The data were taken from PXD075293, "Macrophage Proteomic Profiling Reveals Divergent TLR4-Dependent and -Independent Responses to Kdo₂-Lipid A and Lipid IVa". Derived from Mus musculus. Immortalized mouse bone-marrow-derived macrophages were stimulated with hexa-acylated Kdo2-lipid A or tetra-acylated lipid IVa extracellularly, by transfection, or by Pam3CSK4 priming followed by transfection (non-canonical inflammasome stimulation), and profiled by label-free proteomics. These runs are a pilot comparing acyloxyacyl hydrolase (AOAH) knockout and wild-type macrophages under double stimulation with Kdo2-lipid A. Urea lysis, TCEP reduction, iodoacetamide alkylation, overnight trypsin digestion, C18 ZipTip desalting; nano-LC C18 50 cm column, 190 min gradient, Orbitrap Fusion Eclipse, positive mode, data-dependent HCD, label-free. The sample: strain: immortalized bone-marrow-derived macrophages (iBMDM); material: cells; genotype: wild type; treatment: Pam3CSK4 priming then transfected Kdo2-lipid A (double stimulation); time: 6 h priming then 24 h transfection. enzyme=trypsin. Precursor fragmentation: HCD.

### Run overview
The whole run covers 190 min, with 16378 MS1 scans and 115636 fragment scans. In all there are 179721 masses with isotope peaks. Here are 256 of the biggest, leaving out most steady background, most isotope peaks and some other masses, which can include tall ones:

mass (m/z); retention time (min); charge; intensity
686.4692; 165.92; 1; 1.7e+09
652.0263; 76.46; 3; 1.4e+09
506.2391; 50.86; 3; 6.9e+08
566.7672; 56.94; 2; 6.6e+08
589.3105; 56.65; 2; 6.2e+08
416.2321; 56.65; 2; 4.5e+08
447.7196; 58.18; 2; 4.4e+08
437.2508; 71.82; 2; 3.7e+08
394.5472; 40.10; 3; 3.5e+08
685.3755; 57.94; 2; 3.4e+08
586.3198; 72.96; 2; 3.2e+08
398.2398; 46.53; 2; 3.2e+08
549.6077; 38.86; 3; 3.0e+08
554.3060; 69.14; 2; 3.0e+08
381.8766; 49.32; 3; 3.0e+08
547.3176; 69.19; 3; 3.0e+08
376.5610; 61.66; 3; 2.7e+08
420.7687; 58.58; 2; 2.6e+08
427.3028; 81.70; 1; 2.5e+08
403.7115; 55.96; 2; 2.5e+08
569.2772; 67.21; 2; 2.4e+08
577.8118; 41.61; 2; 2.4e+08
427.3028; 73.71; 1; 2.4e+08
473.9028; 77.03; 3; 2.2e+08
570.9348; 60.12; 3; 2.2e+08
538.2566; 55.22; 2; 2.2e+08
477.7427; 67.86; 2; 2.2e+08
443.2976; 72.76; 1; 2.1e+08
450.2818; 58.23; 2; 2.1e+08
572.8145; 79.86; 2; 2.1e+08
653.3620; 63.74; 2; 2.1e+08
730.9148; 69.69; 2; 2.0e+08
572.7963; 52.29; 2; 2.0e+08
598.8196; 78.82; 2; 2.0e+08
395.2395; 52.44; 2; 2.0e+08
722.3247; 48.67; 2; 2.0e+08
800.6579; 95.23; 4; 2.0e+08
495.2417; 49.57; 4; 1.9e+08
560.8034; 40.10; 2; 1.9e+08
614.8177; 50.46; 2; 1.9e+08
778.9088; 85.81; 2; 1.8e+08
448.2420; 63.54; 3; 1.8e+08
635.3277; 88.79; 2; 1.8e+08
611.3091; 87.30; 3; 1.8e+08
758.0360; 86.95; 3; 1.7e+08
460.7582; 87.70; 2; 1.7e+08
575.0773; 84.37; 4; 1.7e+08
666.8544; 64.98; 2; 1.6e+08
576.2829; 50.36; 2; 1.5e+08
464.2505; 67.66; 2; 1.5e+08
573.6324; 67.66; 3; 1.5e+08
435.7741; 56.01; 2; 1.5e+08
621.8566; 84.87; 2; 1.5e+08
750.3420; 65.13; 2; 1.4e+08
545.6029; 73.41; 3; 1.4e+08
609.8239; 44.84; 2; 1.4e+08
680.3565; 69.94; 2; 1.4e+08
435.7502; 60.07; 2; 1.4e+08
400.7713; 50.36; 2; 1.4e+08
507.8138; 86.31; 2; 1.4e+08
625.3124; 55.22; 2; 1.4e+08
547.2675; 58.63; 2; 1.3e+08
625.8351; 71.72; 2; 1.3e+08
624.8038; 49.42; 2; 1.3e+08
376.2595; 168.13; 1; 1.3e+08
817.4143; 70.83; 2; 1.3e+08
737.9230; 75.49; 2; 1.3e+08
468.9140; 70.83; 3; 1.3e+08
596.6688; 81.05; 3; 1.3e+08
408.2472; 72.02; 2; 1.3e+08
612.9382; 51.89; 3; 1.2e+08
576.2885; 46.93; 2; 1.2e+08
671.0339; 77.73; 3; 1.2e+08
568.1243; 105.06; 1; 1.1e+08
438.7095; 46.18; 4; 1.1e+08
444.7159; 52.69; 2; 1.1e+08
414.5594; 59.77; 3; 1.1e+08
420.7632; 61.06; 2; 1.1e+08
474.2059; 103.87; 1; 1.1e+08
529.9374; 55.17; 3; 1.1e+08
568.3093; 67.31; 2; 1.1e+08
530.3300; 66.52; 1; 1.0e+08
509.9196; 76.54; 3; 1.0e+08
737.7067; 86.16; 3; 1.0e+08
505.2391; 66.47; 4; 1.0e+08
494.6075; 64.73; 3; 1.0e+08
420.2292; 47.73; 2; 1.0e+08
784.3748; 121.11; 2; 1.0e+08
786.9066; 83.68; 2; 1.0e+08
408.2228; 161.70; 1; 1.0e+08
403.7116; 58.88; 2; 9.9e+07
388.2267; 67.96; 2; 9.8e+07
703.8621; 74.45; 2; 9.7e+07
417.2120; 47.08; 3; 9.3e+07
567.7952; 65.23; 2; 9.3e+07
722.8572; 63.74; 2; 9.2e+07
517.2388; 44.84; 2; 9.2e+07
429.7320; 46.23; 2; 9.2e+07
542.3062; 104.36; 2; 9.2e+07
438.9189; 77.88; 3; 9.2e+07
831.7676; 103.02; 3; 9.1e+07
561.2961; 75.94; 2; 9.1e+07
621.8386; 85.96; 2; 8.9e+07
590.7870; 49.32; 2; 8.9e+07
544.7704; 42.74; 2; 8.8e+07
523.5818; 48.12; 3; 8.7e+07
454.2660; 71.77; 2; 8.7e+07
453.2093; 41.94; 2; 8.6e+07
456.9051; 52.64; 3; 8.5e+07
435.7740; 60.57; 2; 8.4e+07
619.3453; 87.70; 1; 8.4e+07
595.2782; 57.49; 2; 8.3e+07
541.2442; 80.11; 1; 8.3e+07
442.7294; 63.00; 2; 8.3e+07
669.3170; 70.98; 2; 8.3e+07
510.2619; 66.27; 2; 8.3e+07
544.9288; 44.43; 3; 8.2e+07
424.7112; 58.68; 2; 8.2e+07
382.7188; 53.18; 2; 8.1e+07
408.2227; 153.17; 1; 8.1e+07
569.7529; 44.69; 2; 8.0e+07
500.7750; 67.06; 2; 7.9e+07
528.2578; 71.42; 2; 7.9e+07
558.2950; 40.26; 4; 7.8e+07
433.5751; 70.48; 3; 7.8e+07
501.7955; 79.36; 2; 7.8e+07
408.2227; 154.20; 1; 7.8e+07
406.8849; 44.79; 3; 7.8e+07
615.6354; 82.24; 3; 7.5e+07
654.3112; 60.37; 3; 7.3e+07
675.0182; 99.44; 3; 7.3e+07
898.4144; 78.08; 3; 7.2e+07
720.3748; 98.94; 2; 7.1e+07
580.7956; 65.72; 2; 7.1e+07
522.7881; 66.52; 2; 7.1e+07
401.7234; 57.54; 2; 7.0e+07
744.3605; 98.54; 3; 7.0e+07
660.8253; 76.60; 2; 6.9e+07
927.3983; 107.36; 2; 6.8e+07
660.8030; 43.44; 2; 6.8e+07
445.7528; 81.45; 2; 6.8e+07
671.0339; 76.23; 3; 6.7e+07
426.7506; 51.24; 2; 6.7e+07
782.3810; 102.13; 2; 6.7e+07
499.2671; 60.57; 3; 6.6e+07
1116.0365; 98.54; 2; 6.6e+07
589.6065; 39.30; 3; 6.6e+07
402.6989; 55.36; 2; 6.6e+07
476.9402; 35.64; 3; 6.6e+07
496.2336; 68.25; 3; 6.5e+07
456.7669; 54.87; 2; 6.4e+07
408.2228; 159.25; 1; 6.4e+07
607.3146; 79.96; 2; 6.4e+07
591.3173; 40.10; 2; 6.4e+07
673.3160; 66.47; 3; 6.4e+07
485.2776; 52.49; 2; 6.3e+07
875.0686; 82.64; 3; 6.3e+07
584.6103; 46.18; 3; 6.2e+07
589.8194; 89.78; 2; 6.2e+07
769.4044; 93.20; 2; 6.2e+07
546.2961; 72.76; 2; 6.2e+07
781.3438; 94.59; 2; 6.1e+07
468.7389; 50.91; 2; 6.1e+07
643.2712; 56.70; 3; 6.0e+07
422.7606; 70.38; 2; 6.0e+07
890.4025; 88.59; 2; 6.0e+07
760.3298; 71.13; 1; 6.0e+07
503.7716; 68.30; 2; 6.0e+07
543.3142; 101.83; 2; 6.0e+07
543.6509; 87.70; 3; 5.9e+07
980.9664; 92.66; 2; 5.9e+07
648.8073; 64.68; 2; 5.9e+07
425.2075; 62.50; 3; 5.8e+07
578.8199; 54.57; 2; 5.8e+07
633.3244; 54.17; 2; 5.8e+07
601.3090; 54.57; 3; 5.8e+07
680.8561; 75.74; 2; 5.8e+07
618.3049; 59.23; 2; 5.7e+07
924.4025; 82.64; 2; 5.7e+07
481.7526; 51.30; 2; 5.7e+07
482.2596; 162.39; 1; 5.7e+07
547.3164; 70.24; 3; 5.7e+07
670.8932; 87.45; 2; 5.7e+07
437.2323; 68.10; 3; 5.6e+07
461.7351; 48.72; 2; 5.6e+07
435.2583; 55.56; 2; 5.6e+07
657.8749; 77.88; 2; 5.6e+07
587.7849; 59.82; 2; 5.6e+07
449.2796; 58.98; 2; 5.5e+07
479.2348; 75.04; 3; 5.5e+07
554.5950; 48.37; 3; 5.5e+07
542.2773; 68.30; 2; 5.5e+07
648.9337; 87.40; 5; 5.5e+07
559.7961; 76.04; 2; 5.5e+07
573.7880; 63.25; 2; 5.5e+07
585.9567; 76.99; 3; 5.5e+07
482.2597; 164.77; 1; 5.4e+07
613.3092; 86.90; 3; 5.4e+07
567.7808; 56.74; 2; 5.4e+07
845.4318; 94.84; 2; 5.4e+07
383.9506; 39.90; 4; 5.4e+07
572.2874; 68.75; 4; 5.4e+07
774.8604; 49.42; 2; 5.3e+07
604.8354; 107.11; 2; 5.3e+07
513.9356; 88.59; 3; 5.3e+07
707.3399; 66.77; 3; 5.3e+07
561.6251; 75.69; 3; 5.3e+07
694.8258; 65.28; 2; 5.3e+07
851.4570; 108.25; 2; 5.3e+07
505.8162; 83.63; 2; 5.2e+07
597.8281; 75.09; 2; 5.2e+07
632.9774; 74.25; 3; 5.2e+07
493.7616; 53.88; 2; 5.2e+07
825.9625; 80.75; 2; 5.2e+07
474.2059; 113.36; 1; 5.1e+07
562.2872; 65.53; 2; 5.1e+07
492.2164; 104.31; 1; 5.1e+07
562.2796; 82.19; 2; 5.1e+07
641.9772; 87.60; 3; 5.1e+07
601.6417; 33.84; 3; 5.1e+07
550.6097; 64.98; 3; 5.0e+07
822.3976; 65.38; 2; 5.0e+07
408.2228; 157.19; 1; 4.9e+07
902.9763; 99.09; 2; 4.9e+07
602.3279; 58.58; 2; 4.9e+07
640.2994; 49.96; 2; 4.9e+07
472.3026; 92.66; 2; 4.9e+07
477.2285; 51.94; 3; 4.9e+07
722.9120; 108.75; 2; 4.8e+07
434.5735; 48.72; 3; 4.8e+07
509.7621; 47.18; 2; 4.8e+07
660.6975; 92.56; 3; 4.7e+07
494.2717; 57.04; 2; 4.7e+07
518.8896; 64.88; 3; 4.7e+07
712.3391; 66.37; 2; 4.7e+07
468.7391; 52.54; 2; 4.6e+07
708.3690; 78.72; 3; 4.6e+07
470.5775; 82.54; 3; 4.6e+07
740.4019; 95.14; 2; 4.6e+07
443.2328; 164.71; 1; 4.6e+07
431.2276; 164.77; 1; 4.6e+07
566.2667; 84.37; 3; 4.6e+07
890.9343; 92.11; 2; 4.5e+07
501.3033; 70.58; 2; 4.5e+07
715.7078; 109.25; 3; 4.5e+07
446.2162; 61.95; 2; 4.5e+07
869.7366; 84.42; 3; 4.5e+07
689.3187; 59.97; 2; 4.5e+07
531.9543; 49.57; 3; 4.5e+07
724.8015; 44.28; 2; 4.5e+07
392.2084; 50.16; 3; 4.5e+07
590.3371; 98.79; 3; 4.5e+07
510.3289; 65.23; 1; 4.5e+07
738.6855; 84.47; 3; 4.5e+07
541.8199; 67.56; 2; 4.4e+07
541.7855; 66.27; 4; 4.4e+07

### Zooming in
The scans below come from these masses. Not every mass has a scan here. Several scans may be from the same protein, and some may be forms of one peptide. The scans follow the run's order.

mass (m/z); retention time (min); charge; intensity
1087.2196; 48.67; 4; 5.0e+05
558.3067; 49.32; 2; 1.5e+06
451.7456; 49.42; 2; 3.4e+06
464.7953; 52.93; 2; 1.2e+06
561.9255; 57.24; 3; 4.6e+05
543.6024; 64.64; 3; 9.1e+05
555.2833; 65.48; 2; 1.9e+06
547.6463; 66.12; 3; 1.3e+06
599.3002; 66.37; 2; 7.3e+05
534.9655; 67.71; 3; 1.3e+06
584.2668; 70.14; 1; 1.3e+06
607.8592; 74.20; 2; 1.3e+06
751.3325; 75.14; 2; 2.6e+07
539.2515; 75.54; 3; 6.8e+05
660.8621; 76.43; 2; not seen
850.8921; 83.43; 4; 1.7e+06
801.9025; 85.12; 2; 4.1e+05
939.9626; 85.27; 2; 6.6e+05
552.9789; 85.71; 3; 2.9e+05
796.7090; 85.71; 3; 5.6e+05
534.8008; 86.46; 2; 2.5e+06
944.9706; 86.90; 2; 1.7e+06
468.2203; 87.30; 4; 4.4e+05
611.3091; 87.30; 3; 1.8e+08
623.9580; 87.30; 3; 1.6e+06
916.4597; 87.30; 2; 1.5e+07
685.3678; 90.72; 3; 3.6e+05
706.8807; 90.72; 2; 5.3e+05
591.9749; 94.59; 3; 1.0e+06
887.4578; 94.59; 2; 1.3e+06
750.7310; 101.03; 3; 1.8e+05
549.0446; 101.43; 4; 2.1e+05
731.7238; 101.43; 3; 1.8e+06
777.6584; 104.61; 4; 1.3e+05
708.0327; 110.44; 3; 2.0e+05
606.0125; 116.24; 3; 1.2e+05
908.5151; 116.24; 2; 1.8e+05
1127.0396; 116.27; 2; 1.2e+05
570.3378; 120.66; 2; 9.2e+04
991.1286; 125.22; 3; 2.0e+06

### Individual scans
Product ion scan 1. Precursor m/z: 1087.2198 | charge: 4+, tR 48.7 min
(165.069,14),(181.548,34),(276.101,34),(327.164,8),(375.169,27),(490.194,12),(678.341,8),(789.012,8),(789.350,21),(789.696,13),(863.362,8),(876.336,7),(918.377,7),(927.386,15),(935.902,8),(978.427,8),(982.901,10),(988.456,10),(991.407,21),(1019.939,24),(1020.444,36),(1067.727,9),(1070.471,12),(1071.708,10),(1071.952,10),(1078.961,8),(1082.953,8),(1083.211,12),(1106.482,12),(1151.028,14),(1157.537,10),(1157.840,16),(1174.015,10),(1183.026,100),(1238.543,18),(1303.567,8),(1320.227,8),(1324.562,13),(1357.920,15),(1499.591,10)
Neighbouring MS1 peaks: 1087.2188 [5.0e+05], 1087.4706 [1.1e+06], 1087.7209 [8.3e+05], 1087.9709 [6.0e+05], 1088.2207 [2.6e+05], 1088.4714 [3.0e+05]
Sequence: M[Oxidation]QVDQEEPHTEEQQQQPQTPAENKAESEEM[Oxidation]ETSQAGSK (0.90)
Source protein: Heat shock 70 kDa protein 4 (Hspa4, Q61316)
Fragment matches: 276.101 b2, 327.164 int(PQT), 375.169 b3, 490.194 b4, 678.341 y7, 789.012 y22^3+, 789.350 y22^3+ M+1, 863.362 b14^2+, 876.336 b7, 918.377 b15-H2O^2+, 927.386 b15^2+, 935.902 y17^2+, 982.901 b16-NH3^2+, 991.407 b16^2+, 1019.939 y19^2+, 1020.444 y19^2+ M+1, 1070.471 y20^2+, 1082.953 p-NH3^4+, 1083.211 p-NH3^4+ M+1, 1151.028 y22-CH4SO^2+, 1174.015 y22-H2O^2+, 1183.026 y22^2+, 1238.543 b21^2+, 1324.562 y35^3+, 1499.591 y14

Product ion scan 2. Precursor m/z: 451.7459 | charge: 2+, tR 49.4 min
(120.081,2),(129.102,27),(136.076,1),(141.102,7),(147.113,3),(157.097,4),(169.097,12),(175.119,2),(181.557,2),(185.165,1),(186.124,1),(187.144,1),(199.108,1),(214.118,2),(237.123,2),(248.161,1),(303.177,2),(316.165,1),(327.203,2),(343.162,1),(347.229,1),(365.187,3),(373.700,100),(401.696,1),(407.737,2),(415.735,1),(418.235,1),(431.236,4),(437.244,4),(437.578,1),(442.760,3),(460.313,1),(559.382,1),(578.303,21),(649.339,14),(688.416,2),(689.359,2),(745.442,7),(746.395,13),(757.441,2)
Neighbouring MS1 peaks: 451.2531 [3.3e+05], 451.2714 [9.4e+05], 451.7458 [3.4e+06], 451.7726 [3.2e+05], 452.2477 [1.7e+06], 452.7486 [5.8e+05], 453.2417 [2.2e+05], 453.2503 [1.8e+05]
Sequence: GVPAFQQR (0.99)
Source protein: Ubiquitin-like protein ISG15 (Isg15, Q64339)
Fragment matches: 120.081 immonium F, 129.102 a2, 141.102 int(PA-CO), 157.097 b2, 169.097 int(PA), 175.119 y1, 303.177 y2, 316.165 int(PAF), 365.187 y6-NH3^2+, 373.700 y6^2+, 431.236 y3, 578.303 y4, 649.339 y5, 746.395 y6

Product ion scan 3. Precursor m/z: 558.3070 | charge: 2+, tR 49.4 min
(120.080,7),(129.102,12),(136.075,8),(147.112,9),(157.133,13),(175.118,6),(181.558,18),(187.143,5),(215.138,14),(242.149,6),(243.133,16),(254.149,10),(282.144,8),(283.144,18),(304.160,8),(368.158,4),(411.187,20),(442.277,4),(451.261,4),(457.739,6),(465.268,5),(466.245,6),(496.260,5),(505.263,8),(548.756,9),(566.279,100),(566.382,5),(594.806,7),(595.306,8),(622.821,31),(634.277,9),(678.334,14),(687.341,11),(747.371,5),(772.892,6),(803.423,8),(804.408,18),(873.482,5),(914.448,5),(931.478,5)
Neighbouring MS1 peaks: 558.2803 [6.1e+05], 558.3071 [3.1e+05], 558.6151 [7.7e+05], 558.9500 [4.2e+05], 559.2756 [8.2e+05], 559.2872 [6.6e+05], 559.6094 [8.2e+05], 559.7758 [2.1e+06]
Sequence: ALQDQIQTAK (0.90)
Source protein: GRIP1-associated protein 1 (Gripap1, Q8VD04)
Fragment matches: 129.102 y1-H2O, 147.112 y1, 157.133 a2, 411.187 b4-NH3, 457.739 y8-NH3^2+, 466.245 y8^2+, 803.423 y7, 914.448 y8-NH3, 931.478 y8

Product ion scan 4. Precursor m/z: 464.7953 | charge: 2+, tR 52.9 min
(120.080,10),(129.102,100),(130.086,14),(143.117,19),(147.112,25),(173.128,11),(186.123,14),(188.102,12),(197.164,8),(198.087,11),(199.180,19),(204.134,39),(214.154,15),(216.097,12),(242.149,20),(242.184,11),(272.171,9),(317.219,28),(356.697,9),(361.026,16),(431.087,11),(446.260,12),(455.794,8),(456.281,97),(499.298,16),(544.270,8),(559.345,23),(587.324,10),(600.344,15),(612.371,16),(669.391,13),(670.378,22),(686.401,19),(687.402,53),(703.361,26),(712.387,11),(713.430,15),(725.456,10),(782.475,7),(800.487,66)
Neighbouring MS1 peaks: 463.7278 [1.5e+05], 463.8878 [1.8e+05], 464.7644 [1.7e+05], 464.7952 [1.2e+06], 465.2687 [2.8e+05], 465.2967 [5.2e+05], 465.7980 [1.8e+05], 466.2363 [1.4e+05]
Sequence: KLQIELGK (0.99)
Source protein: Lamin-B1 (Lmnb1, P14733)
Fragment matches: 129.102 y1-H2O, 130.086 y1-NH3, 147.112 y1, 186.123 y2-H2O, 204.134 y2, 214.154 int(LQ-CO), 242.149 int(LQ), 242.184 b2, 317.219 y3, 446.260 y4, 455.794 p-H2O^2+, 456.281 p-NH3^2+, 559.345 y5, 612.371 b5, 669.391 y6-H2O, 670.378 y6-NH3, 687.402 y6, 725.456 b6, 782.475 b7, 800.487 y7

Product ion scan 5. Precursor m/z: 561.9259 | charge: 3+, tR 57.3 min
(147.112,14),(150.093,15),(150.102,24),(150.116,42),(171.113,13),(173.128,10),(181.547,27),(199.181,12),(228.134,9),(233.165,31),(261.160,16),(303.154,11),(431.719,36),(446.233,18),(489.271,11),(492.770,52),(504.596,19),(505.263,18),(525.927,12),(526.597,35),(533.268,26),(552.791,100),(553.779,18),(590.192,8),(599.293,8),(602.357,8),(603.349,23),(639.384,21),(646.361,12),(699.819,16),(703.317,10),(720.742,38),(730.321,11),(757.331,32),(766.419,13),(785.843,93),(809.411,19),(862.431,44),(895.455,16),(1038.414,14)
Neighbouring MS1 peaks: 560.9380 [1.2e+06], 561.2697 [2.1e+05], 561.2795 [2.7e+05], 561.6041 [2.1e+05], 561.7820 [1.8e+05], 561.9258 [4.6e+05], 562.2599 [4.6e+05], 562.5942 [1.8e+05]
Sequence: LGDSDSHYYISPSSR (0.99)
Source protein: Guanine nucleotide exchange factor for Rab-3A (Rab3il1, Q8VDV3)
Fragment matches: 171.113 b2, 446.233 y4, 533.268 y5, 699.819 y12^2+, 757.331 y13^2+, 785.843 y14^2+, 809.411 y7, 1038.414 b9

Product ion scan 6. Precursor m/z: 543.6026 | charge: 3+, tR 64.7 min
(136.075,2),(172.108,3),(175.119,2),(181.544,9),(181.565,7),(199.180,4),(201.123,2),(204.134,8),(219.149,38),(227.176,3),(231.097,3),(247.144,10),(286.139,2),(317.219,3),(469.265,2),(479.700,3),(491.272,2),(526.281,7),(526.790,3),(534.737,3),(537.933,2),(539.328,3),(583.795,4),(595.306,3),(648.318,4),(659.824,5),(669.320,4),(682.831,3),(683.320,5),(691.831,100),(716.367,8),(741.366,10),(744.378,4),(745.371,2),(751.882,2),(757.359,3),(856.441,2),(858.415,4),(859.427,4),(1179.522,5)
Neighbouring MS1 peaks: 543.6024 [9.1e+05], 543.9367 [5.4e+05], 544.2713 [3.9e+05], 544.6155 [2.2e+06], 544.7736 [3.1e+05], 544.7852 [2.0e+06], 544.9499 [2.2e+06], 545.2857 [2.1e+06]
Sequence: none found

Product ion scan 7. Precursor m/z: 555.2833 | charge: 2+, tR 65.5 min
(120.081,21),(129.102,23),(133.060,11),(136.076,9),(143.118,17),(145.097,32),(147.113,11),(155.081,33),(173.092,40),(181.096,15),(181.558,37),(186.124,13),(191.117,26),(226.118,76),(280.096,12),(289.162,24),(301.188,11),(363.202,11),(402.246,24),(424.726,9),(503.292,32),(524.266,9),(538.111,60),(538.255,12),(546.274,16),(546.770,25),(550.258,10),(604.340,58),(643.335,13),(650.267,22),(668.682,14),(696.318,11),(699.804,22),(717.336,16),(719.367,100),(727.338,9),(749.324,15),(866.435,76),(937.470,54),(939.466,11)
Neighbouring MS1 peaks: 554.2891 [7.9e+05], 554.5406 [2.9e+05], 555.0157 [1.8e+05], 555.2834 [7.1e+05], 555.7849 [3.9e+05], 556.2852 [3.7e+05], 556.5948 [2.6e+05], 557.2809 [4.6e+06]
Sequence: ATAFDTTLGGR (0.99)
Source protein: Heat shock 70 kDa protein 4 (Hspa4, Q61316)
Fragment matches: 120.081 immonium F, 145.097 a2, 155.081 b2-H2O, 173.092 b2, 226.118 b3-H2O, 289.162 y3, 402.246 y4, 503.292 y5, 546.274 p-H2O^2+, 546.770 p-NH3^2+, 604.340 y6, 719.367 y7, 866.435 y8, 937.470 y9

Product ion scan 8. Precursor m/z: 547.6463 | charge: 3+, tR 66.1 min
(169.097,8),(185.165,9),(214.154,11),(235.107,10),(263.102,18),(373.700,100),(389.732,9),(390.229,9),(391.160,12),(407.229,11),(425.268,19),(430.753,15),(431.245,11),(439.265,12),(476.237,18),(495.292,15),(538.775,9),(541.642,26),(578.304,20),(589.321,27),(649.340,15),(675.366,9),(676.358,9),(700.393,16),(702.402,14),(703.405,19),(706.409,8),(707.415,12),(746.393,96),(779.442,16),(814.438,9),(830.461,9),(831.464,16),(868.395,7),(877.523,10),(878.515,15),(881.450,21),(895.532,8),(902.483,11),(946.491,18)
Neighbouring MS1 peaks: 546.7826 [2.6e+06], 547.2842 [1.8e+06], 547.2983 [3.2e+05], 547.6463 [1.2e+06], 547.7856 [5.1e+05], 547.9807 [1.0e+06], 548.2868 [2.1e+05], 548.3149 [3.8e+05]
Sequence: QIAQK[Carbamidomethyl]IGVPAFQQR (0.35)
Source protein: Ubiquitin-like protein ISG15 (Isg15, Q64339), if the peptide is right
Fragment matches: 169.097 int(PA), 214.154 a2, 373.700 y6^2+, 389.732 b7-H2O^2+, 439.265 b8-H2O^2+, 541.642 p-H2O^3+, 578.304 y4, 649.340 y5, 700.393 y12^2+, 746.393 y6, 779.442 b7-NH3, 877.523 b8-H2O, 878.515 b8-NH3, 895.532 b8, 902.483 y8

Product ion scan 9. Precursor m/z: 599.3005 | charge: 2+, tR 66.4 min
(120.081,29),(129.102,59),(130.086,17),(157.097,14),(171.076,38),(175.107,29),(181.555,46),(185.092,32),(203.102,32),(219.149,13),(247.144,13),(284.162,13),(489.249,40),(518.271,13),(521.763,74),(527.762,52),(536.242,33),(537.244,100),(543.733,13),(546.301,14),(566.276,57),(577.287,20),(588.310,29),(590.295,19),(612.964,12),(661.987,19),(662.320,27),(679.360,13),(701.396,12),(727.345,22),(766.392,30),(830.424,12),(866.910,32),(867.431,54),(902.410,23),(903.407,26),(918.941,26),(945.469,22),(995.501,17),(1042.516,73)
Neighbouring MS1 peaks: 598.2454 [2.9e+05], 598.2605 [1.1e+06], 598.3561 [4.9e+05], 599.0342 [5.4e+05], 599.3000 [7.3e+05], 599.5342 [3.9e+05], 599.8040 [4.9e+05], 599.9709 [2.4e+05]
Sequence: TTQTSLPM[Oxidation]FR (0.90); else TTQTSLP[Oxidation]MFR (0.05)
Source protein: Sorting nexin-1 (Snx1, Q9WV80)
Fragment matches (best match): 120.081 immonium F, 175.107 a2, 185.092 b2-H2O, 203.102 b2, 489.249 y8-H2O^2+, 566.276 y4, 590.295 p-H2O^2+, 679.360 y5, 766.392 y6, 867.431 y7, 995.501 y8

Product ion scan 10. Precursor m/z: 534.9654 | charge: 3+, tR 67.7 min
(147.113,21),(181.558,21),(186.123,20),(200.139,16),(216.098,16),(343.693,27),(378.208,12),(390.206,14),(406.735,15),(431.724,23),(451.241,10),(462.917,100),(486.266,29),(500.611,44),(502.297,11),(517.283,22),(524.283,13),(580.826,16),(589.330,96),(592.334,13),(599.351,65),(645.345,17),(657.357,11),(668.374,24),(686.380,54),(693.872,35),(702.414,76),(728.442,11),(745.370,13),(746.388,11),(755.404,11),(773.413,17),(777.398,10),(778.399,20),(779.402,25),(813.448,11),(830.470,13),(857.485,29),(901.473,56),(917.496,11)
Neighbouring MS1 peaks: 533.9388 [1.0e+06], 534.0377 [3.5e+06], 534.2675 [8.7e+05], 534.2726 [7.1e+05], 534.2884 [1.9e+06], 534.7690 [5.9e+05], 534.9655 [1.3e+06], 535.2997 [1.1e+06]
Sequence: RIESLSSQLSNLQK (0.99)
Source protein: Lamin-B1 (Lmnb1, P14733)
Fragment matches: 147.113 y1, 216.098 int(SQ), 343.693 b6^2+, 378.208 b7-H2O^2+, 406.735 y7-H2O^2+, 451.241 b8^2+, 486.266 b4, 502.297 y4, 589.330 y5, 599.351 b5, 668.374 b6-H2O, 686.380 b6, 702.414 y6, 755.404 b7-H2O, 773.413 b7, 813.448 y7-NH3, 830.470 y7, 901.473 b8, 917.496 y8

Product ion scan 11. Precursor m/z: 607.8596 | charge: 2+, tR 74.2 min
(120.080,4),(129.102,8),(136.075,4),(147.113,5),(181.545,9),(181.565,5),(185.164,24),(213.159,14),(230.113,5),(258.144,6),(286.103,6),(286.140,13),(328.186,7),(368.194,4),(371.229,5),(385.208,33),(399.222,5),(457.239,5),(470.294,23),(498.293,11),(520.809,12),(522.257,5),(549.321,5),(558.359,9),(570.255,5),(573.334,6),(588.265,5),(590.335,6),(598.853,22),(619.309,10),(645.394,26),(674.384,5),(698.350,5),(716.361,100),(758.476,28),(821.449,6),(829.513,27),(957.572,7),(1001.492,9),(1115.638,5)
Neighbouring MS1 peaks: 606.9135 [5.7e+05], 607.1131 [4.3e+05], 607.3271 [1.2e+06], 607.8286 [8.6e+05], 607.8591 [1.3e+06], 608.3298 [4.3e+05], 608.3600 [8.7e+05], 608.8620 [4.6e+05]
Sequence: VGTQALSGAGLLK (0.99)
Source protein: Sorting nexin-1 (Snx1, Q9WV80)
Fragment matches: 129.102 a2, 147.113 y1, 258.144 b3, 368.194 b4-H2O, 371.229 y8-NH3^2+, 457.239 b5, 520.809 y11-H2O^2+, 549.321 y12-H2O^2+, 558.359 y6, 598.853 p-H2O^2+, 645.394 y7, 758.476 y8, 829.513 y9, 957.572 y10, 1115.638 y12

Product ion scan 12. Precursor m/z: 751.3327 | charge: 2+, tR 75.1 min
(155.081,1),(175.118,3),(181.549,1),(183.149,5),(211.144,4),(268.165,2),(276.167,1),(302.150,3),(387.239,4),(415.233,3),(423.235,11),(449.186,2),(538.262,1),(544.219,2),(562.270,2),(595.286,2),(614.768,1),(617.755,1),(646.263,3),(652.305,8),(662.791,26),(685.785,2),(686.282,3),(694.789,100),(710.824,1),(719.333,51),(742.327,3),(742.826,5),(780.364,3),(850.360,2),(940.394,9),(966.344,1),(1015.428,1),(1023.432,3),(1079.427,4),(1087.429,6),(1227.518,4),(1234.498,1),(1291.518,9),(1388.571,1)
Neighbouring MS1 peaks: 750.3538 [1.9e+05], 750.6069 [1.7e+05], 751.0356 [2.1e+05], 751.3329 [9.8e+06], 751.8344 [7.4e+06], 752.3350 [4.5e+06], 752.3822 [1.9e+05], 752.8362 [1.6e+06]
Sequence: IPGFM[Oxidation]C[Carbamidomethyl]QGGDFTR (0.99)
Source protein: Peptidyl-prolyl cis-trans isomerase A (Ppia, P17742)
Fragment matches: 155.081 int(PG), 175.118 y1, 183.149 a2, 211.144 b2, 268.165 b3, 276.167 y2, 302.150 int(PGF), 387.239 a4, 415.233 b4, 423.235 y3, 449.186 int(PGFM[Oxidation]), 538.262 y4, 544.219 y9^2+, 562.270 b5, 595.286 y5, 617.755 y10^2+, 646.263 y11^2+, 652.305 y6, 662.791 y12-CH4SO^2+, 685.785 y12-H2O^2+, 686.282 y12-NH3^2+, 694.789 y12^2+, 719.333 p-CH4SO^2+, 742.327 p-H2O^2+, 742.826 p-H2O^2+ M+1, 780.364 y7, 850.360 b7, 940.394 y8, 1015.428 b10-CH4SO, 1023.432 y9-CH4SO, 1079.427 b10, 1087.429 y9, 1227.518 y11-CH4SO, 1234.498 y10, 1291.518 y11, 1388.571 y12

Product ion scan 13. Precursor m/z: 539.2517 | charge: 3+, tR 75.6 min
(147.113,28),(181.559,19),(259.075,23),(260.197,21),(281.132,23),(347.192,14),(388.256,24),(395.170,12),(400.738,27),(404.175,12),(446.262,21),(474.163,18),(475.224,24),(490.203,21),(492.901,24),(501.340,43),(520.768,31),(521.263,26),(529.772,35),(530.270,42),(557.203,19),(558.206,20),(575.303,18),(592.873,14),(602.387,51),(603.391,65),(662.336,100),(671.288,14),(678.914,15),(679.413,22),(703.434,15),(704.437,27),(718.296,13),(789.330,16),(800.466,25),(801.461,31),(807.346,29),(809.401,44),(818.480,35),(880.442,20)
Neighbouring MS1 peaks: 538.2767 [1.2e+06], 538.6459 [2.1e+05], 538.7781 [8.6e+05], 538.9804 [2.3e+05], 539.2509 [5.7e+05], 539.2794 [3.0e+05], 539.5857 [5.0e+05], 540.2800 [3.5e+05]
Sequence: EGHWPEAFSEVAEK (0.99)
Source protein: Probable RNA-binding protein EIF1AD (Eif1ad, Q3THJ3)
Fragment matches: 147.113 y1, 347.192 y3, 395.170 b7-H2O^2+, 404.175 b7^2+, 446.262 y4, 575.303 y5, 662.336 y6, 718.296 b6-H2O, 789.330 b7-H2O, 807.346 b7, 809.401 y7, 880.442 y8

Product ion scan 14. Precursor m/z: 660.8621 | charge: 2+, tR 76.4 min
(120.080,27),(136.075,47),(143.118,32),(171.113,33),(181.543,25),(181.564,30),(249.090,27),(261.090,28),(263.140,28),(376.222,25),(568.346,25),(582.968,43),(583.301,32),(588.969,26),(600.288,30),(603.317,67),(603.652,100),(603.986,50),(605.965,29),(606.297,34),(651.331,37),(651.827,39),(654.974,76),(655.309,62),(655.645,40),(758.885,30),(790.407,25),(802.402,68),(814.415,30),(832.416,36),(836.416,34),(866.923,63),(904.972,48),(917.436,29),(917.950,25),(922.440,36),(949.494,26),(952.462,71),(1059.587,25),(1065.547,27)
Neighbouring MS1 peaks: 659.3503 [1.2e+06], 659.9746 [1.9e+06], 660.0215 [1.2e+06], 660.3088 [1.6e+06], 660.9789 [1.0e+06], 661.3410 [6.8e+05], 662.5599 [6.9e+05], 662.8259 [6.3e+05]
Sequence: VYIIAQESELR (0.90)
Source protein: DNA helicase B (Helb, Q6NVF4)
Fragment matches: 136.075 immonium Y, 263.140 b2, 376.222 b3, 814.415 y7-H2O, 832.416 y7

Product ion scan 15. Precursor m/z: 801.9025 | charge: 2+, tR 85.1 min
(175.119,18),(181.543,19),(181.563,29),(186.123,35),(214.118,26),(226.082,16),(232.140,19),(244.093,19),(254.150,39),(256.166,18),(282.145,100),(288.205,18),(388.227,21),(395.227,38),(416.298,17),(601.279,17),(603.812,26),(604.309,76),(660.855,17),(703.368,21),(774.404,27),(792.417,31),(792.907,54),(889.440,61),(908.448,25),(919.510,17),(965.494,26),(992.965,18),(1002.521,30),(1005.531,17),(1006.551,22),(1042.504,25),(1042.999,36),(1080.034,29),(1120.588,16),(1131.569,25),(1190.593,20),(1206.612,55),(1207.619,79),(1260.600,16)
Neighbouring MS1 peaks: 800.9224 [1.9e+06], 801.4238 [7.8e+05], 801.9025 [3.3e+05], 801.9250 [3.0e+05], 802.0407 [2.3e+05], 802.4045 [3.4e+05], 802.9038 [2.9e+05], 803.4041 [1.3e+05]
Sequence: AALSEELDAVDTGVGR (0.99)
Source protein: DNA fragmentation factor subunit alpha (Dffa, O54786)
Fragment matches: 175.119 y1, 214.118 int(GVG), 232.140 y2, 256.166 b3, 388.227 y4, 601.279 b6, 604.309 y6, 703.368 y7, 774.404 y8, 792.907 p-H2O^2+, 889.440 y9, 1002.521 y10, 1131.569 y11, 1260.600 y12

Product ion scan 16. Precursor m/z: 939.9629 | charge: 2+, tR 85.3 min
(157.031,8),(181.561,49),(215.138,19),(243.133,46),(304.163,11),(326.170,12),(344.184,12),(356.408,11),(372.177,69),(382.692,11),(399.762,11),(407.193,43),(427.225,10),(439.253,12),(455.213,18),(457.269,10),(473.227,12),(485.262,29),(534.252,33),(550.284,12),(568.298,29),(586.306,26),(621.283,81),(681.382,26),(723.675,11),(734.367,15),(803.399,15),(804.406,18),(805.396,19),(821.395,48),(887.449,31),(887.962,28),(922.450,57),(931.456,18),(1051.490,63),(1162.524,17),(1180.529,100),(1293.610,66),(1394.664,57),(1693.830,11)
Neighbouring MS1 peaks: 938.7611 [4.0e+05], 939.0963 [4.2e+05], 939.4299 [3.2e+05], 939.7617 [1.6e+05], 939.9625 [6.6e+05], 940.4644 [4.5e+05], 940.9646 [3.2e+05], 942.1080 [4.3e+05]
Sequence: LEELTLEETSISTEER (0.99)
Source protein: N-alpha-acetyltransferase 25, NatB auxiliary subunit (Naa25, Q8BWZ3)
Fragment matches: 215.138 a2, 243.133 b2, 304.163 y2, 344.184 a3, 372.177 b3, 473.227 int(EELT), 485.262 b4, 534.252 y4, 568.298 b5-H2O, 586.306 b5, 621.283 y5, 681.382 b6-H2O, 734.367 y6, 803.399 y7-H2O, 821.395 y7, 922.450 y8, 931.456 p-NH3^2+, 1051.490 y9, 1162.524 y10-H2O, 1180.529 y10, 1293.610 y11, 1394.664 y12

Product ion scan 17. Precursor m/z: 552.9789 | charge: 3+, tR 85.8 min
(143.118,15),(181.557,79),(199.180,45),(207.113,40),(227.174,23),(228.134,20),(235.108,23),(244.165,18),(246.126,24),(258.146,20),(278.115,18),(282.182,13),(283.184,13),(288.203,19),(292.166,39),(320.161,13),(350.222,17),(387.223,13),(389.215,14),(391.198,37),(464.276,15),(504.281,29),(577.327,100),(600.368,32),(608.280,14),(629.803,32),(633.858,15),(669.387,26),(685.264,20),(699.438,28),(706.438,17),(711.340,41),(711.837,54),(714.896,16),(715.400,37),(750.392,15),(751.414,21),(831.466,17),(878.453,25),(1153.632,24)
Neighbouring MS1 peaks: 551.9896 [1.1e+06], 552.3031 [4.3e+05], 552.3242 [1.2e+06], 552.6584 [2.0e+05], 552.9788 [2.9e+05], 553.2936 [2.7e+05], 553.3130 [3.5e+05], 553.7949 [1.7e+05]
Sequence: [Carbamidomethyl]-VYALPEDLVEVKPK (0.70)
Source protein: Plastin-3 (Pls3, Q99K51), if the peptide is right
Fragment matches: 244.165 y2, 282.182 int(ALP), 292.166 a2, 320.161 b2, 350.222 y6^2+, 391.198 b3, 464.276 y8^2+, 504.281 b4, 577.327 y10^2+, 600.368 y5, 633.858 y11^2+, 669.387 y12^2+, 699.438 y6, 1153.632 y10

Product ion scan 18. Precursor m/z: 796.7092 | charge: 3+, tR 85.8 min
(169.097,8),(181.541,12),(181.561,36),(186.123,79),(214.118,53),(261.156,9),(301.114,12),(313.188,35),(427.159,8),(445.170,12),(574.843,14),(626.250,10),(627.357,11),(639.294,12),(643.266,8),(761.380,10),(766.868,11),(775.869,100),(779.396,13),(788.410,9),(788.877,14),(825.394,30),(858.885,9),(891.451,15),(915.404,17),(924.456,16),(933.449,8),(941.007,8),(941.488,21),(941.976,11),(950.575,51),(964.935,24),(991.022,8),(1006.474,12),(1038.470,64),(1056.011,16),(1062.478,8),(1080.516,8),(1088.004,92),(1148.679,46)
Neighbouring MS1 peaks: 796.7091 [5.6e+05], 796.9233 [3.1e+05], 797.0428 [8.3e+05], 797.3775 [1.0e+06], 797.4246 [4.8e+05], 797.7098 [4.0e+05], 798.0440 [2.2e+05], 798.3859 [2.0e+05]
Sequence: NVVFVDM[Oxidation]GHSAYQVSVC[Carbamidomethyl]AFNK (0.90)
Source protein: Heat shock 70 kDa protein 4 (Hspa4, Q61316)
Fragment matches: 186.123 a2, 214.118 b2, 261.156 y2, 313.188 b3, 639.294 y5, 825.394 y7, 915.404 y16^2+, 924.456 y8, 964.935 y17^2+, 1006.474 y18-CH4SO^2+, 1038.470 y18^2+, 1056.011 y19-CH4SO^2+, 1088.004 y19^2+
Probably co-isolated: EGSGNPTPLINPLAGR, charge 2, m/z 796.92; its peaks: 445.170 b5, 627.357 y6, 643.266 b7, 950.575 y9, 1148.679 y11

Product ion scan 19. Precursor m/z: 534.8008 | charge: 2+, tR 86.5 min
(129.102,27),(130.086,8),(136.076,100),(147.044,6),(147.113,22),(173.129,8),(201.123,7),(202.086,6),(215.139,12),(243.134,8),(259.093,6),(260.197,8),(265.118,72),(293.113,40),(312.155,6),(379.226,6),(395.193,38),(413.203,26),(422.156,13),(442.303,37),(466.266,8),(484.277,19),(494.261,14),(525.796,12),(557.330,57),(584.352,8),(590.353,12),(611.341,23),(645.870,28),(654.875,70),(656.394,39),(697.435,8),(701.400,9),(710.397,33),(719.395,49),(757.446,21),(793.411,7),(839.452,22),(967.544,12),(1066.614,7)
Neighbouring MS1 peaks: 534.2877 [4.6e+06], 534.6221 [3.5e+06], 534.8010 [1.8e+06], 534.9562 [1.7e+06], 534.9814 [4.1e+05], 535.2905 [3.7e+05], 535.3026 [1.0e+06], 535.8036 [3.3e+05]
Sequence: [Gln->pyro-Glu]-QSLTVDPVVK (0.99)
Source protein: Heat shock 70 kDa protein 4 (Hspa4, Q61316)
Fragment matches: 129.102 y1-H2O, 130.086 y1-NH3, 147.113 y1, 312.155 b3, 379.226 y7^2+, 395.193 b4-H2O, 413.203 b4, 442.303 y4, 494.261 b5-H2O, 525.796 p-H2O^2+, 557.330 y5, 656.394 y6, 757.446 y7
Probably co-isolated: YEEIVKEVSTYIK, charge 3, m/z 534.29; its peaks: 260.197 y2, 293.113 b2, 422.156 b3, 611.341 y5, 839.452 y7, 967.544 y8, 1066.614 y9

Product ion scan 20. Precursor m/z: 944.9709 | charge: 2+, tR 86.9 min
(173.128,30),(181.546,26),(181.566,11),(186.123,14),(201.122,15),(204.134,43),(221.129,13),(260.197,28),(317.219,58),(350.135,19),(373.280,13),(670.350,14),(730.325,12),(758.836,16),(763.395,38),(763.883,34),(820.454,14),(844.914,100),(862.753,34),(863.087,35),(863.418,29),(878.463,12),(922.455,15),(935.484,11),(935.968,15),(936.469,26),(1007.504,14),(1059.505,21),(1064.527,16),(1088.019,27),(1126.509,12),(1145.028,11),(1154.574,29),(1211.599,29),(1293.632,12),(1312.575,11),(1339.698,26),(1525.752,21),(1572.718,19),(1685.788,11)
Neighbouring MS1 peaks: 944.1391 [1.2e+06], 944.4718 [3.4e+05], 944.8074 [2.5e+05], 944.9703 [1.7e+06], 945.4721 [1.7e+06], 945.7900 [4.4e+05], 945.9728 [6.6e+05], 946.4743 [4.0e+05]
Sequence: no peptide assigned

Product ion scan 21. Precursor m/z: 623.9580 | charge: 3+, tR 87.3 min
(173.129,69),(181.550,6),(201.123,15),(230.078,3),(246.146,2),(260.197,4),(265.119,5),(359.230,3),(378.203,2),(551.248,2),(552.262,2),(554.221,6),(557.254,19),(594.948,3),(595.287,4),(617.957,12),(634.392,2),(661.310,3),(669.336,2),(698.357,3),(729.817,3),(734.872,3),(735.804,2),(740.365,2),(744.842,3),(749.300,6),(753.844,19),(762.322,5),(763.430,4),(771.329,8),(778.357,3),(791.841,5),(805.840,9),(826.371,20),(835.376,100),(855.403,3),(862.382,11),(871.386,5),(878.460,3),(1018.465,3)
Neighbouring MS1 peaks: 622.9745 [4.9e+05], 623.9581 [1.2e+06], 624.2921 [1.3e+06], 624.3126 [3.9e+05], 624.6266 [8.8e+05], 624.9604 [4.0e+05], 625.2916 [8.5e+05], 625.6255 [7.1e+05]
Sequence: SIYGEKFEDENFILK with a calcium ion in place of two protons (+37.947 Da); the site is not settled (0.90)
Source protein: Peptidyl-prolyl cis-trans isomerase A (Ppia, P17742)
Fragment matches: 173.129 a2, 201.123 b2, 260.197 y2, 554.221 b9^2+, 557.254 y13^3+, 594.948 y14^3+, 595.287 y14^3+ M+1, 617.957 p-H2O^3+, 634.392 y5, 744.842 y12-H2O^2+, 749.300 b12^2+, 753.844 y12^2+, 763.430 y6, 805.840 b13^2+, 826.371 y13-H2O^2+, 835.376 y13^2+, 862.382 b14^2+, 878.460 y7

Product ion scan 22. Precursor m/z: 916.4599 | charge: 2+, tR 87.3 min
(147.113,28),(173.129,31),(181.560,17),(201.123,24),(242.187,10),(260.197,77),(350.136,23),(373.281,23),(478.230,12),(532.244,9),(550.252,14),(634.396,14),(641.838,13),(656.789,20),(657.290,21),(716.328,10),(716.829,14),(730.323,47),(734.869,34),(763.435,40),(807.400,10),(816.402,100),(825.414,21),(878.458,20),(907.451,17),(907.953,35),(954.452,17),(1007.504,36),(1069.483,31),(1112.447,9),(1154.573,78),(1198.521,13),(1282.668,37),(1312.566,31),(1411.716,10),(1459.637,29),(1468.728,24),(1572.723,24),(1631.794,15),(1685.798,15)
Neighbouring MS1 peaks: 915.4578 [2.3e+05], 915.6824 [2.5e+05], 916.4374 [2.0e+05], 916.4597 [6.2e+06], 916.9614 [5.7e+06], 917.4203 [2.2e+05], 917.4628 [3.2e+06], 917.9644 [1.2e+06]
Compared with scan 21, the neutral mass is about 37.95 Da lighter. Recurring here: scan 21's b2, y2, y5, y6 and y7. Moved by the same mass, divided by the ion's charge: that scan's b12^2+ to 730.323, y12^2+ to 734.869, y13^2+ to 816.402.
Sequence: SIYGEKFEDENFILK (0.99)
Source protein: Peptidyl-prolyl cis-trans isomerase A (Ppia, P17742)
Fragment matches: 147.113 y1, 173.129 a2, 201.123 b2, 242.187 y2-H2O, 260.197 y2, 350.136 int(YGE), 373.281 y3, 478.230 int(YGEK), 532.244 b5-H2O, 550.252 b5, 634.396 y5, 641.838 y10^2+, 656.789 b11^2+, 657.290 b11^2+ M+1, 730.323 b12^2+, 734.869 y12^2+, 763.435 y6, 807.400 b7-H2O, 816.402 y13^2+, 825.414 b7, 878.458 y7, 907.451 p-H2O^2+, 907.953 p-NH3^2+, 954.452 b8, 1007.504 y8, 1069.483 b9, 1154.573 y9, 1198.521 b10, 1282.668 y10, 1312.566 b11, 1411.716 y11, 1459.637 b12, 1468.728 y12, 1572.723 b13, 1631.794 y13, 1685.798 b14

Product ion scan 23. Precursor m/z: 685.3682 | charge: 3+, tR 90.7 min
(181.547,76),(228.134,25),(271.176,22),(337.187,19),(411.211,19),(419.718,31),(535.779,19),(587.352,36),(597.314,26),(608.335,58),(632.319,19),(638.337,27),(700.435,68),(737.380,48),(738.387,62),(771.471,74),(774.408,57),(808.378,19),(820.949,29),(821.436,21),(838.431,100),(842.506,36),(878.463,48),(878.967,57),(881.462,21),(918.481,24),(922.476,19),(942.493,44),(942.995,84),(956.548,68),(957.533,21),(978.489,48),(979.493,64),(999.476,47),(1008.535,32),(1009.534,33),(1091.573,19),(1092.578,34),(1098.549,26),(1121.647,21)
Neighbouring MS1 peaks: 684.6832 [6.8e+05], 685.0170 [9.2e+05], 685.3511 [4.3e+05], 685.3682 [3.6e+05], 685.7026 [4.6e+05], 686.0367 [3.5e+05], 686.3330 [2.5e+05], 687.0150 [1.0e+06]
Sequence: GLGADGVDKDAVNAAIQQAIK (0.99)
Source protein: Cytoplasmic 60S subunit biogenesis factor ZNF622 (Znf622, Q91VY9)
Fragment matches: 228.134 b3, 587.352 y5, 700.435 y6, 771.471 y7, 820.949 y16^2+, 842.506 y8, 878.463 y17^2+, 878.967 y17^2+ M+1, 942.493 y19^2+, 942.995 y19^2+ M+1, 956.548 y9, 999.476 b11, 1098.549 b12

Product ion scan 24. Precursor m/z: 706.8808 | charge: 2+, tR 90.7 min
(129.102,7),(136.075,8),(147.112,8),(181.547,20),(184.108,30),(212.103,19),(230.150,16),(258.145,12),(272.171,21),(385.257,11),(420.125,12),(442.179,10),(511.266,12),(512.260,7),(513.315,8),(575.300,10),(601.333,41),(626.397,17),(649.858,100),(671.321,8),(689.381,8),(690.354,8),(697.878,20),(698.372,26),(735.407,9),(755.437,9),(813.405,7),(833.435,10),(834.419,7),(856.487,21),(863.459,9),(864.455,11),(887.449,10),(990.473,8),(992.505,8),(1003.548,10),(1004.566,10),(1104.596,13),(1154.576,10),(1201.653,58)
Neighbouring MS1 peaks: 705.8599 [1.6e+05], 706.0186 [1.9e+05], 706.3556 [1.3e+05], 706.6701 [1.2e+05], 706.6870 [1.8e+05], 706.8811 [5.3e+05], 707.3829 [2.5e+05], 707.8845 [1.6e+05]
Sequence: NPPTFTELQLPR (0.99)
Source protein: 2',5'-phosphodiesterase 12 (Pde12, Q3TIU4)
Fragment matches: 184.108 a2, 212.103 b2, 272.171 y2, 385.257 y3, 513.315 y4, 601.333 y10^2+, 626.397 y5, 649.858 y11^2+, 697.878 p-H2O^2+, 698.372 p-NH3^2+, 755.437 y6, 856.487 y7, 1003.548 y8, 1104.596 y9, 1201.653 y10

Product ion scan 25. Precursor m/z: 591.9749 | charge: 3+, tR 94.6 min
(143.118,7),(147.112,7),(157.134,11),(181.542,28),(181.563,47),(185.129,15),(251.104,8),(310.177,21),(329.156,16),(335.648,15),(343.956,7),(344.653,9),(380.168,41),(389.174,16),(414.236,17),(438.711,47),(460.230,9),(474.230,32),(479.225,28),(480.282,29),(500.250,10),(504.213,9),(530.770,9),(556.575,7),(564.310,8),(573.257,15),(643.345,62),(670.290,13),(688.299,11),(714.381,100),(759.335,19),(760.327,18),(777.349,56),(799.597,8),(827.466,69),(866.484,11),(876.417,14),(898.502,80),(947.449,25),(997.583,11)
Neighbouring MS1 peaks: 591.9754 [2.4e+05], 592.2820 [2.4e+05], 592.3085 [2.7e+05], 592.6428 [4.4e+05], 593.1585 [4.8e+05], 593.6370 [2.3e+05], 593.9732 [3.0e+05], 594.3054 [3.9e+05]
Sequence: LM[Oxidation]NETTAVALAYGIYK (0.99)
Source protein: Heat shock 70 kDa protein 4 (Hspa4, Q61316) (or a close relative)
Fragment matches: 147.112 y1, 157.134 int(AL-CO), 185.129 int(AL), 310.177 y2, 414.236 y7^2+, 480.282 y4, 504.213 b4, 643.345 y5, 688.299 b6-H2O, 714.381 y6, 759.335 b7-H2O, 760.327 b7-NH3, 777.349 b7, 827.466 y7, 876.417 b8, 898.502 y8, 947.449 b9, 997.583 y9

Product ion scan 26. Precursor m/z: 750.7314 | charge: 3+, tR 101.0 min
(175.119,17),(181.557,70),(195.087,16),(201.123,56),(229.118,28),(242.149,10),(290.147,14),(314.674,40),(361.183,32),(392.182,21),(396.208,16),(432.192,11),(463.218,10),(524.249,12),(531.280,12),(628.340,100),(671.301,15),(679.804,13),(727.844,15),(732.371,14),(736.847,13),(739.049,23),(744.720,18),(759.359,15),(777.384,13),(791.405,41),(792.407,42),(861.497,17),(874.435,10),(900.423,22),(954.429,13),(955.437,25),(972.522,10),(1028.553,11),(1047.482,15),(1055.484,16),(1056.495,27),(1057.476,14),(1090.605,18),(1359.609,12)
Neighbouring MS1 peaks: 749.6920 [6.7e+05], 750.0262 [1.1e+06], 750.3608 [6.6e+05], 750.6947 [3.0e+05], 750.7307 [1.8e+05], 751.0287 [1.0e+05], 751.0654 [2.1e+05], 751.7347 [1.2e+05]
Sequence: GHSNIYEVFLTQTVDTLK[Carbamidomethyl]K (0.25); else GHSNIYEVFLTQTVD[Carbamidomethyl]TLKK (0.10)
Source protein: Ubiquitin-like protein ISG15 (Isg15, Q64339), if the peptide is right
Fragment matches (best match): 195.087 b2, 392.182 b7-H2O^2+, 524.249 b9^2+, 736.847 b13-H2O^2+, 744.720 p-H2O^3+, 861.497 y7, 900.423 b8, 972.522 y8-NH3, 1028.553 y17^2+, 1047.482 b9, 1090.605 y9

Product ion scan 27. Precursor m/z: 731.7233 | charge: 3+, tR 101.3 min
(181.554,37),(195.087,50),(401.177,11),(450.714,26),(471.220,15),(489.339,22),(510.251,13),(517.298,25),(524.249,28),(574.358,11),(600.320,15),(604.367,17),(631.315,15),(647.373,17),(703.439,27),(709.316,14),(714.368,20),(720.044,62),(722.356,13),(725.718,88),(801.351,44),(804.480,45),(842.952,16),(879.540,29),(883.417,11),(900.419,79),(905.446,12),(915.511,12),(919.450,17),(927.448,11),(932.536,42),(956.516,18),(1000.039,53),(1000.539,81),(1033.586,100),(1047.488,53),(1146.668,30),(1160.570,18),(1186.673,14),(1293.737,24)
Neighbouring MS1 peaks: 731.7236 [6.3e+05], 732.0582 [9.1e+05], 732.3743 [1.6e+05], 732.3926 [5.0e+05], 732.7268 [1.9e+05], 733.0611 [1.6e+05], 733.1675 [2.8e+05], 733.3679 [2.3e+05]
Sequence: GHSNIYEVFLTQTVDTLKK (0.99)
Source protein: Ubiquitin-like protein ISG15 (Isg15, Q64339)
Fragment matches: 195.087 b2, 401.177 b7^2+, 450.714 b8^2+, 489.339 y4, 517.298 y9^2+, 524.249 b9^2+, 604.367 y5, 631.315 b11^2+, 647.373 y11^2+, 703.439 y6, 725.718 p-H2O^3+, 801.351 b7, 804.480 y7, 842.952 y14^2+, 900.419 b8, 915.511 y8-NH3, 932.536 y8, 956.516 y16^2+, 1000.039 y17^2+, 1000.539 y17^2+ M+1, 1033.586 y9, 1047.488 b9, 1146.668 y10, 1160.570 b10, 1293.737 y11

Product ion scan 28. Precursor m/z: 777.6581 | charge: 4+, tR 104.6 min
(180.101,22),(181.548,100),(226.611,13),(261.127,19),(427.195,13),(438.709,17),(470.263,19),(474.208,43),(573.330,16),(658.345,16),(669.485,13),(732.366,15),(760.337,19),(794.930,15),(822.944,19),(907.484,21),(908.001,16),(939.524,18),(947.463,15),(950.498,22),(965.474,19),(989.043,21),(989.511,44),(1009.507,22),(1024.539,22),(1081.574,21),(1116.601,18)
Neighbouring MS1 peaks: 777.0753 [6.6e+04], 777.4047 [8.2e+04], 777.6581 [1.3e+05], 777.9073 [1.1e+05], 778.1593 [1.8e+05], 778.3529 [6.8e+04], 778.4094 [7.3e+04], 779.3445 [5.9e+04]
Sequence: LM[Oxidation]NETTAVALAYGIYK[Carbamidomethyl]QDLPALEEKPR (0.25); else LM[Oxidation]NETTAVALAYGIYKQD[Carbamidomethyl]LPALEEKPR (0.10)
Source protein: Heat shock 70 kDa protein 4 (Hspa4, Q61316), if the peptide is right
Fragment matches (best match): 261.127 b2, 470.263 y8^2+, 658.345 y5, 907.484 y15^2+, 939.524 y8, 947.463 b9, 989.043 y16^2+, 1024.539 y17^2+, 1116.601 y19^2+

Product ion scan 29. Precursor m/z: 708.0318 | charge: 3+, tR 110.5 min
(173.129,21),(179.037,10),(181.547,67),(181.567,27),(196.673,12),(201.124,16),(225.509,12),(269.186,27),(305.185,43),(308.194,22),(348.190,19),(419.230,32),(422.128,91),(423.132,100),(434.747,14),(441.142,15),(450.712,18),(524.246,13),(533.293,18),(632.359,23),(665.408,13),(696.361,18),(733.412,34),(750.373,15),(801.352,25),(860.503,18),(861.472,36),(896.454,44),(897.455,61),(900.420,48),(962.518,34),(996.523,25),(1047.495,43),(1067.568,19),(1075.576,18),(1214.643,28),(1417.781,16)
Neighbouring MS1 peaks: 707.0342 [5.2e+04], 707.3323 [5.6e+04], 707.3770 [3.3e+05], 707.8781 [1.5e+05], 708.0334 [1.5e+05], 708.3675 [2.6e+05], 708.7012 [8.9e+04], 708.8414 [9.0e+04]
Sequence: GHSNIYEVFLTQTVD[Carbamidomethyl]TLK (0.30); else GHSNIYEVFLTQTVDTLK[Carbamidomethyl] (0.10)
Source protein: Ubiquitin-like protein ISG15 (Isg15, Q64339), if the peptide is right
Fragment matches (best match): 450.712 b8^2+, 524.246 b9^2+, 533.293 y4, 632.359 y5, 733.412 y6, 801.352 b7, 861.472 y7, 900.420 b8, 962.518 y8, 1047.495 b9

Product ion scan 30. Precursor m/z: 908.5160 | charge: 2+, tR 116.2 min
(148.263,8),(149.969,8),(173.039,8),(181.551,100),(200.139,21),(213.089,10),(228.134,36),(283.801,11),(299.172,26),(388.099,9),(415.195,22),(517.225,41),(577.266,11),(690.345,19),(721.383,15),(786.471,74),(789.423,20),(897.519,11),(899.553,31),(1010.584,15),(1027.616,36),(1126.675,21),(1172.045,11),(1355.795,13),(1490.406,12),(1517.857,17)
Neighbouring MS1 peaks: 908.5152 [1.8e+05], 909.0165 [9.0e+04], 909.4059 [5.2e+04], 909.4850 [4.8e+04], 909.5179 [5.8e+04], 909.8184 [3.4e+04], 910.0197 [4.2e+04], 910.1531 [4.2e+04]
Sequence: NLAYDIVQLPTGLTGIK (0.90)
Source protein: Heat shock 70 kDa protein 4 (Hspa4, Q61316)
Fragment matches: 200.139 a2, 228.134 b2, 299.172 b3, 577.266 b5, 690.345 b6, 786.471 y8, 789.423 b7, 899.553 y9, 1010.584 y10-NH3, 1027.616 y10, 1126.675 y11, 1517.857 y14

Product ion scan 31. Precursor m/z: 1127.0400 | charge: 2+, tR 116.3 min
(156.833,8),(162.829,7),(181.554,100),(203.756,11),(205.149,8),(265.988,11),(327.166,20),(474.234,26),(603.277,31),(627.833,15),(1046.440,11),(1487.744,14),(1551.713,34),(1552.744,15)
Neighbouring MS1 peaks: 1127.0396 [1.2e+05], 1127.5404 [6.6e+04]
Sequence: [Acetyl]-AAAAFEVPAALTTSESTM[Oxidation]AAER (0.60)
Source protein: Probable ATP-dependent RNA helicase DDX20 (Ddx20, Q9JJY4), if the peptide is right
Fragment matches: 327.166 b4, 474.234 b5, 603.277 b6, 1551.713 y15

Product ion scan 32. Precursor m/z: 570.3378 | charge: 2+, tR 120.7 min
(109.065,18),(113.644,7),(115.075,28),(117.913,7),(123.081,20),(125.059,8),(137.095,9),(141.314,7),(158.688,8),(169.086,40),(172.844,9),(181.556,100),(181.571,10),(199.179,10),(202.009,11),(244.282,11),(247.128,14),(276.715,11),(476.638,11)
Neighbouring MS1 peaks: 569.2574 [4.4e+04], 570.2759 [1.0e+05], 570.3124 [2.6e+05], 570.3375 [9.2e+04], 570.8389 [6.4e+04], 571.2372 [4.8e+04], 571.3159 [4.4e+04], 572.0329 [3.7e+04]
Sequence: unidentified

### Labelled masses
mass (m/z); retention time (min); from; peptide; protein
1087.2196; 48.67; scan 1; M[Oxidation]QVDQEEPHTEEQQQQPQTPAENKAESEEM[Oxidation]ETSQAGSK; Hspa4
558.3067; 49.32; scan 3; ALQDQIQTAK; Gripap1
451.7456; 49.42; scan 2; GVPAFQQR; Isg15
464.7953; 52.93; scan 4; KLQIELGK; Lmnb1
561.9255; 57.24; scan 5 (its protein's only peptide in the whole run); LGDSDSHYYISPSSR; Rab3il1 (rests on one peptide)
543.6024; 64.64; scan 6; unlabelled; -
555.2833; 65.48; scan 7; ATAFDTTLGGR; Hspa4
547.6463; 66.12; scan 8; QIAQK[Carbamidomethyl]IGVPAFQQR (only a guess); Isg15, if the peptide is right
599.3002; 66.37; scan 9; TTQTSLPM[Oxidation]FR (site uncertain); Snx1
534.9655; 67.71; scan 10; RIESLSSQLSNLQK; Lmnb1
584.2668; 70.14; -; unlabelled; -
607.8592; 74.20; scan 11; VGTQALSGAGLLK; Snx1
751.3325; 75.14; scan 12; IPGFM[Oxidation]C[Carbamidomethyl]QGGDFTR; Ppia
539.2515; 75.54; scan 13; EGHWPEAFSEVAEK; Eif1ad
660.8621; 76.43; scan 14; VYIIAQESELR; Helb
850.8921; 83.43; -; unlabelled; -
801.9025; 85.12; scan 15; AALSEELDAVDTGVGR; Dffa
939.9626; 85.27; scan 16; LEELTLEETSISTEER; Naa25
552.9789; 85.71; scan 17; [Carbamidomethyl]-VYALPEDLVEVKPK (uncertain); Pls3, if the peptide is right
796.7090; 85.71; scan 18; NVVFVDM[Oxidation]GHSAYQVSVC[Carbamidomethyl]AFNK; Hspa4
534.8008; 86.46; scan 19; [Gln->pyro-Glu]-QSLTVDPVVK; Hspa4
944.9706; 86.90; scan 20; unlabelled; -
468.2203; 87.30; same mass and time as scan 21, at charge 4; SIYGEKFEDENFILK and a calcium ion in place of two protons (+37.947 Da), position not fixed by the fragments; Ppia
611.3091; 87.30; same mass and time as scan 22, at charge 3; SIYGEKFEDENFILK; Ppia
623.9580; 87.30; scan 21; SIYGEKFEDENFILK plus a calcium ion in place of two protons (+37.947 Da), site not determined; Ppia
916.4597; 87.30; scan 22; SIYGEKFEDENFILK; Ppia
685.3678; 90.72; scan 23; GLGADGVDKDAVNAAIQQAIK; Znf622
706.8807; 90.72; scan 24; NPPTFTELQLPR; Pde12
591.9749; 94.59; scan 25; LM[Oxidation]NETTAVALAYGIYK; Hspa4 (or a close relative)
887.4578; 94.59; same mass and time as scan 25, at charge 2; LM[Oxidation]NETTAVALAYGIYK; Hspa4 (or a close relative)
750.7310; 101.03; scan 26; GHSNIYEVFLTQTVDTLK[Carbamidomethyl]K (only a guess); Isg15, if the peptide is right
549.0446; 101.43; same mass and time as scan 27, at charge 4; GHSNIYEVFLTQTVDTLKK; Isg15
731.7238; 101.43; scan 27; GHSNIYEVFLTQTVDTLKK; Isg15
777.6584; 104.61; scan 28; LM[Oxidation]NETTAVALAYGIYK[Carbamidomethyl]QDLPALEEKPR (only a guess); Hspa4, if the peptide is right
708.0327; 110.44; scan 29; GHSNIYEVFLTQTVD[Carbamidomethyl]TLK (only a guess); Isg15, if the peptide is right
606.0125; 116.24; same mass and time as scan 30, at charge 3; NLAYDIVQLPTGLTGIK; Hspa4
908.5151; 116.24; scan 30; NLAYDIVQLPTGLTGIK; Hspa4
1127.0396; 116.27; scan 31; [Acetyl]-AAAAFEVPAALTTSESTM[Oxidation]AAER (uncertain); Ddx20, if the peptide is right
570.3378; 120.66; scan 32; unlabelled; -
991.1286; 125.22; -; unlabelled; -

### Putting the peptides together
- Scans 1, 7, 18, 19, 25 and 30: 6 peptides of Heat shock 70 kDa protein 4 (Hspa4, Q61316). These scans cover residues 86-102, 170-185, 197-217, 224-234, 522-559 and 756-765 of its 841 residues. 1 of the peptides could also come from a close relative. Scan 28 may belong here too.
- Scans 2 and 27: 2 peptides of Ubiquitin-like protein ISG15 (Isg15, Q64339). These scans cover residues 37-44 and 89-107 of its 161 residues. Scans 8, 26 and 29 may belong here too.
- Scans 4 and 10: 2 peptides of Lamin-B1 (Lmnb1, P14733). These scans cover residues 103-110 and 300-313 of its 588 residues.
- Scans 9 and 11: 2 peptides of Sorting nexin-1 (Snx1, Q9WV80). These scans cover residues 168-177 and 274-286 of its 522 residues.
- Scans 12, 21 and 22: 2 peptides of Peptidyl-prolyl cis-trans isomerase A (Ppia, P17742). These scans cover residues 57-69 and 77-91 of its 164 residues.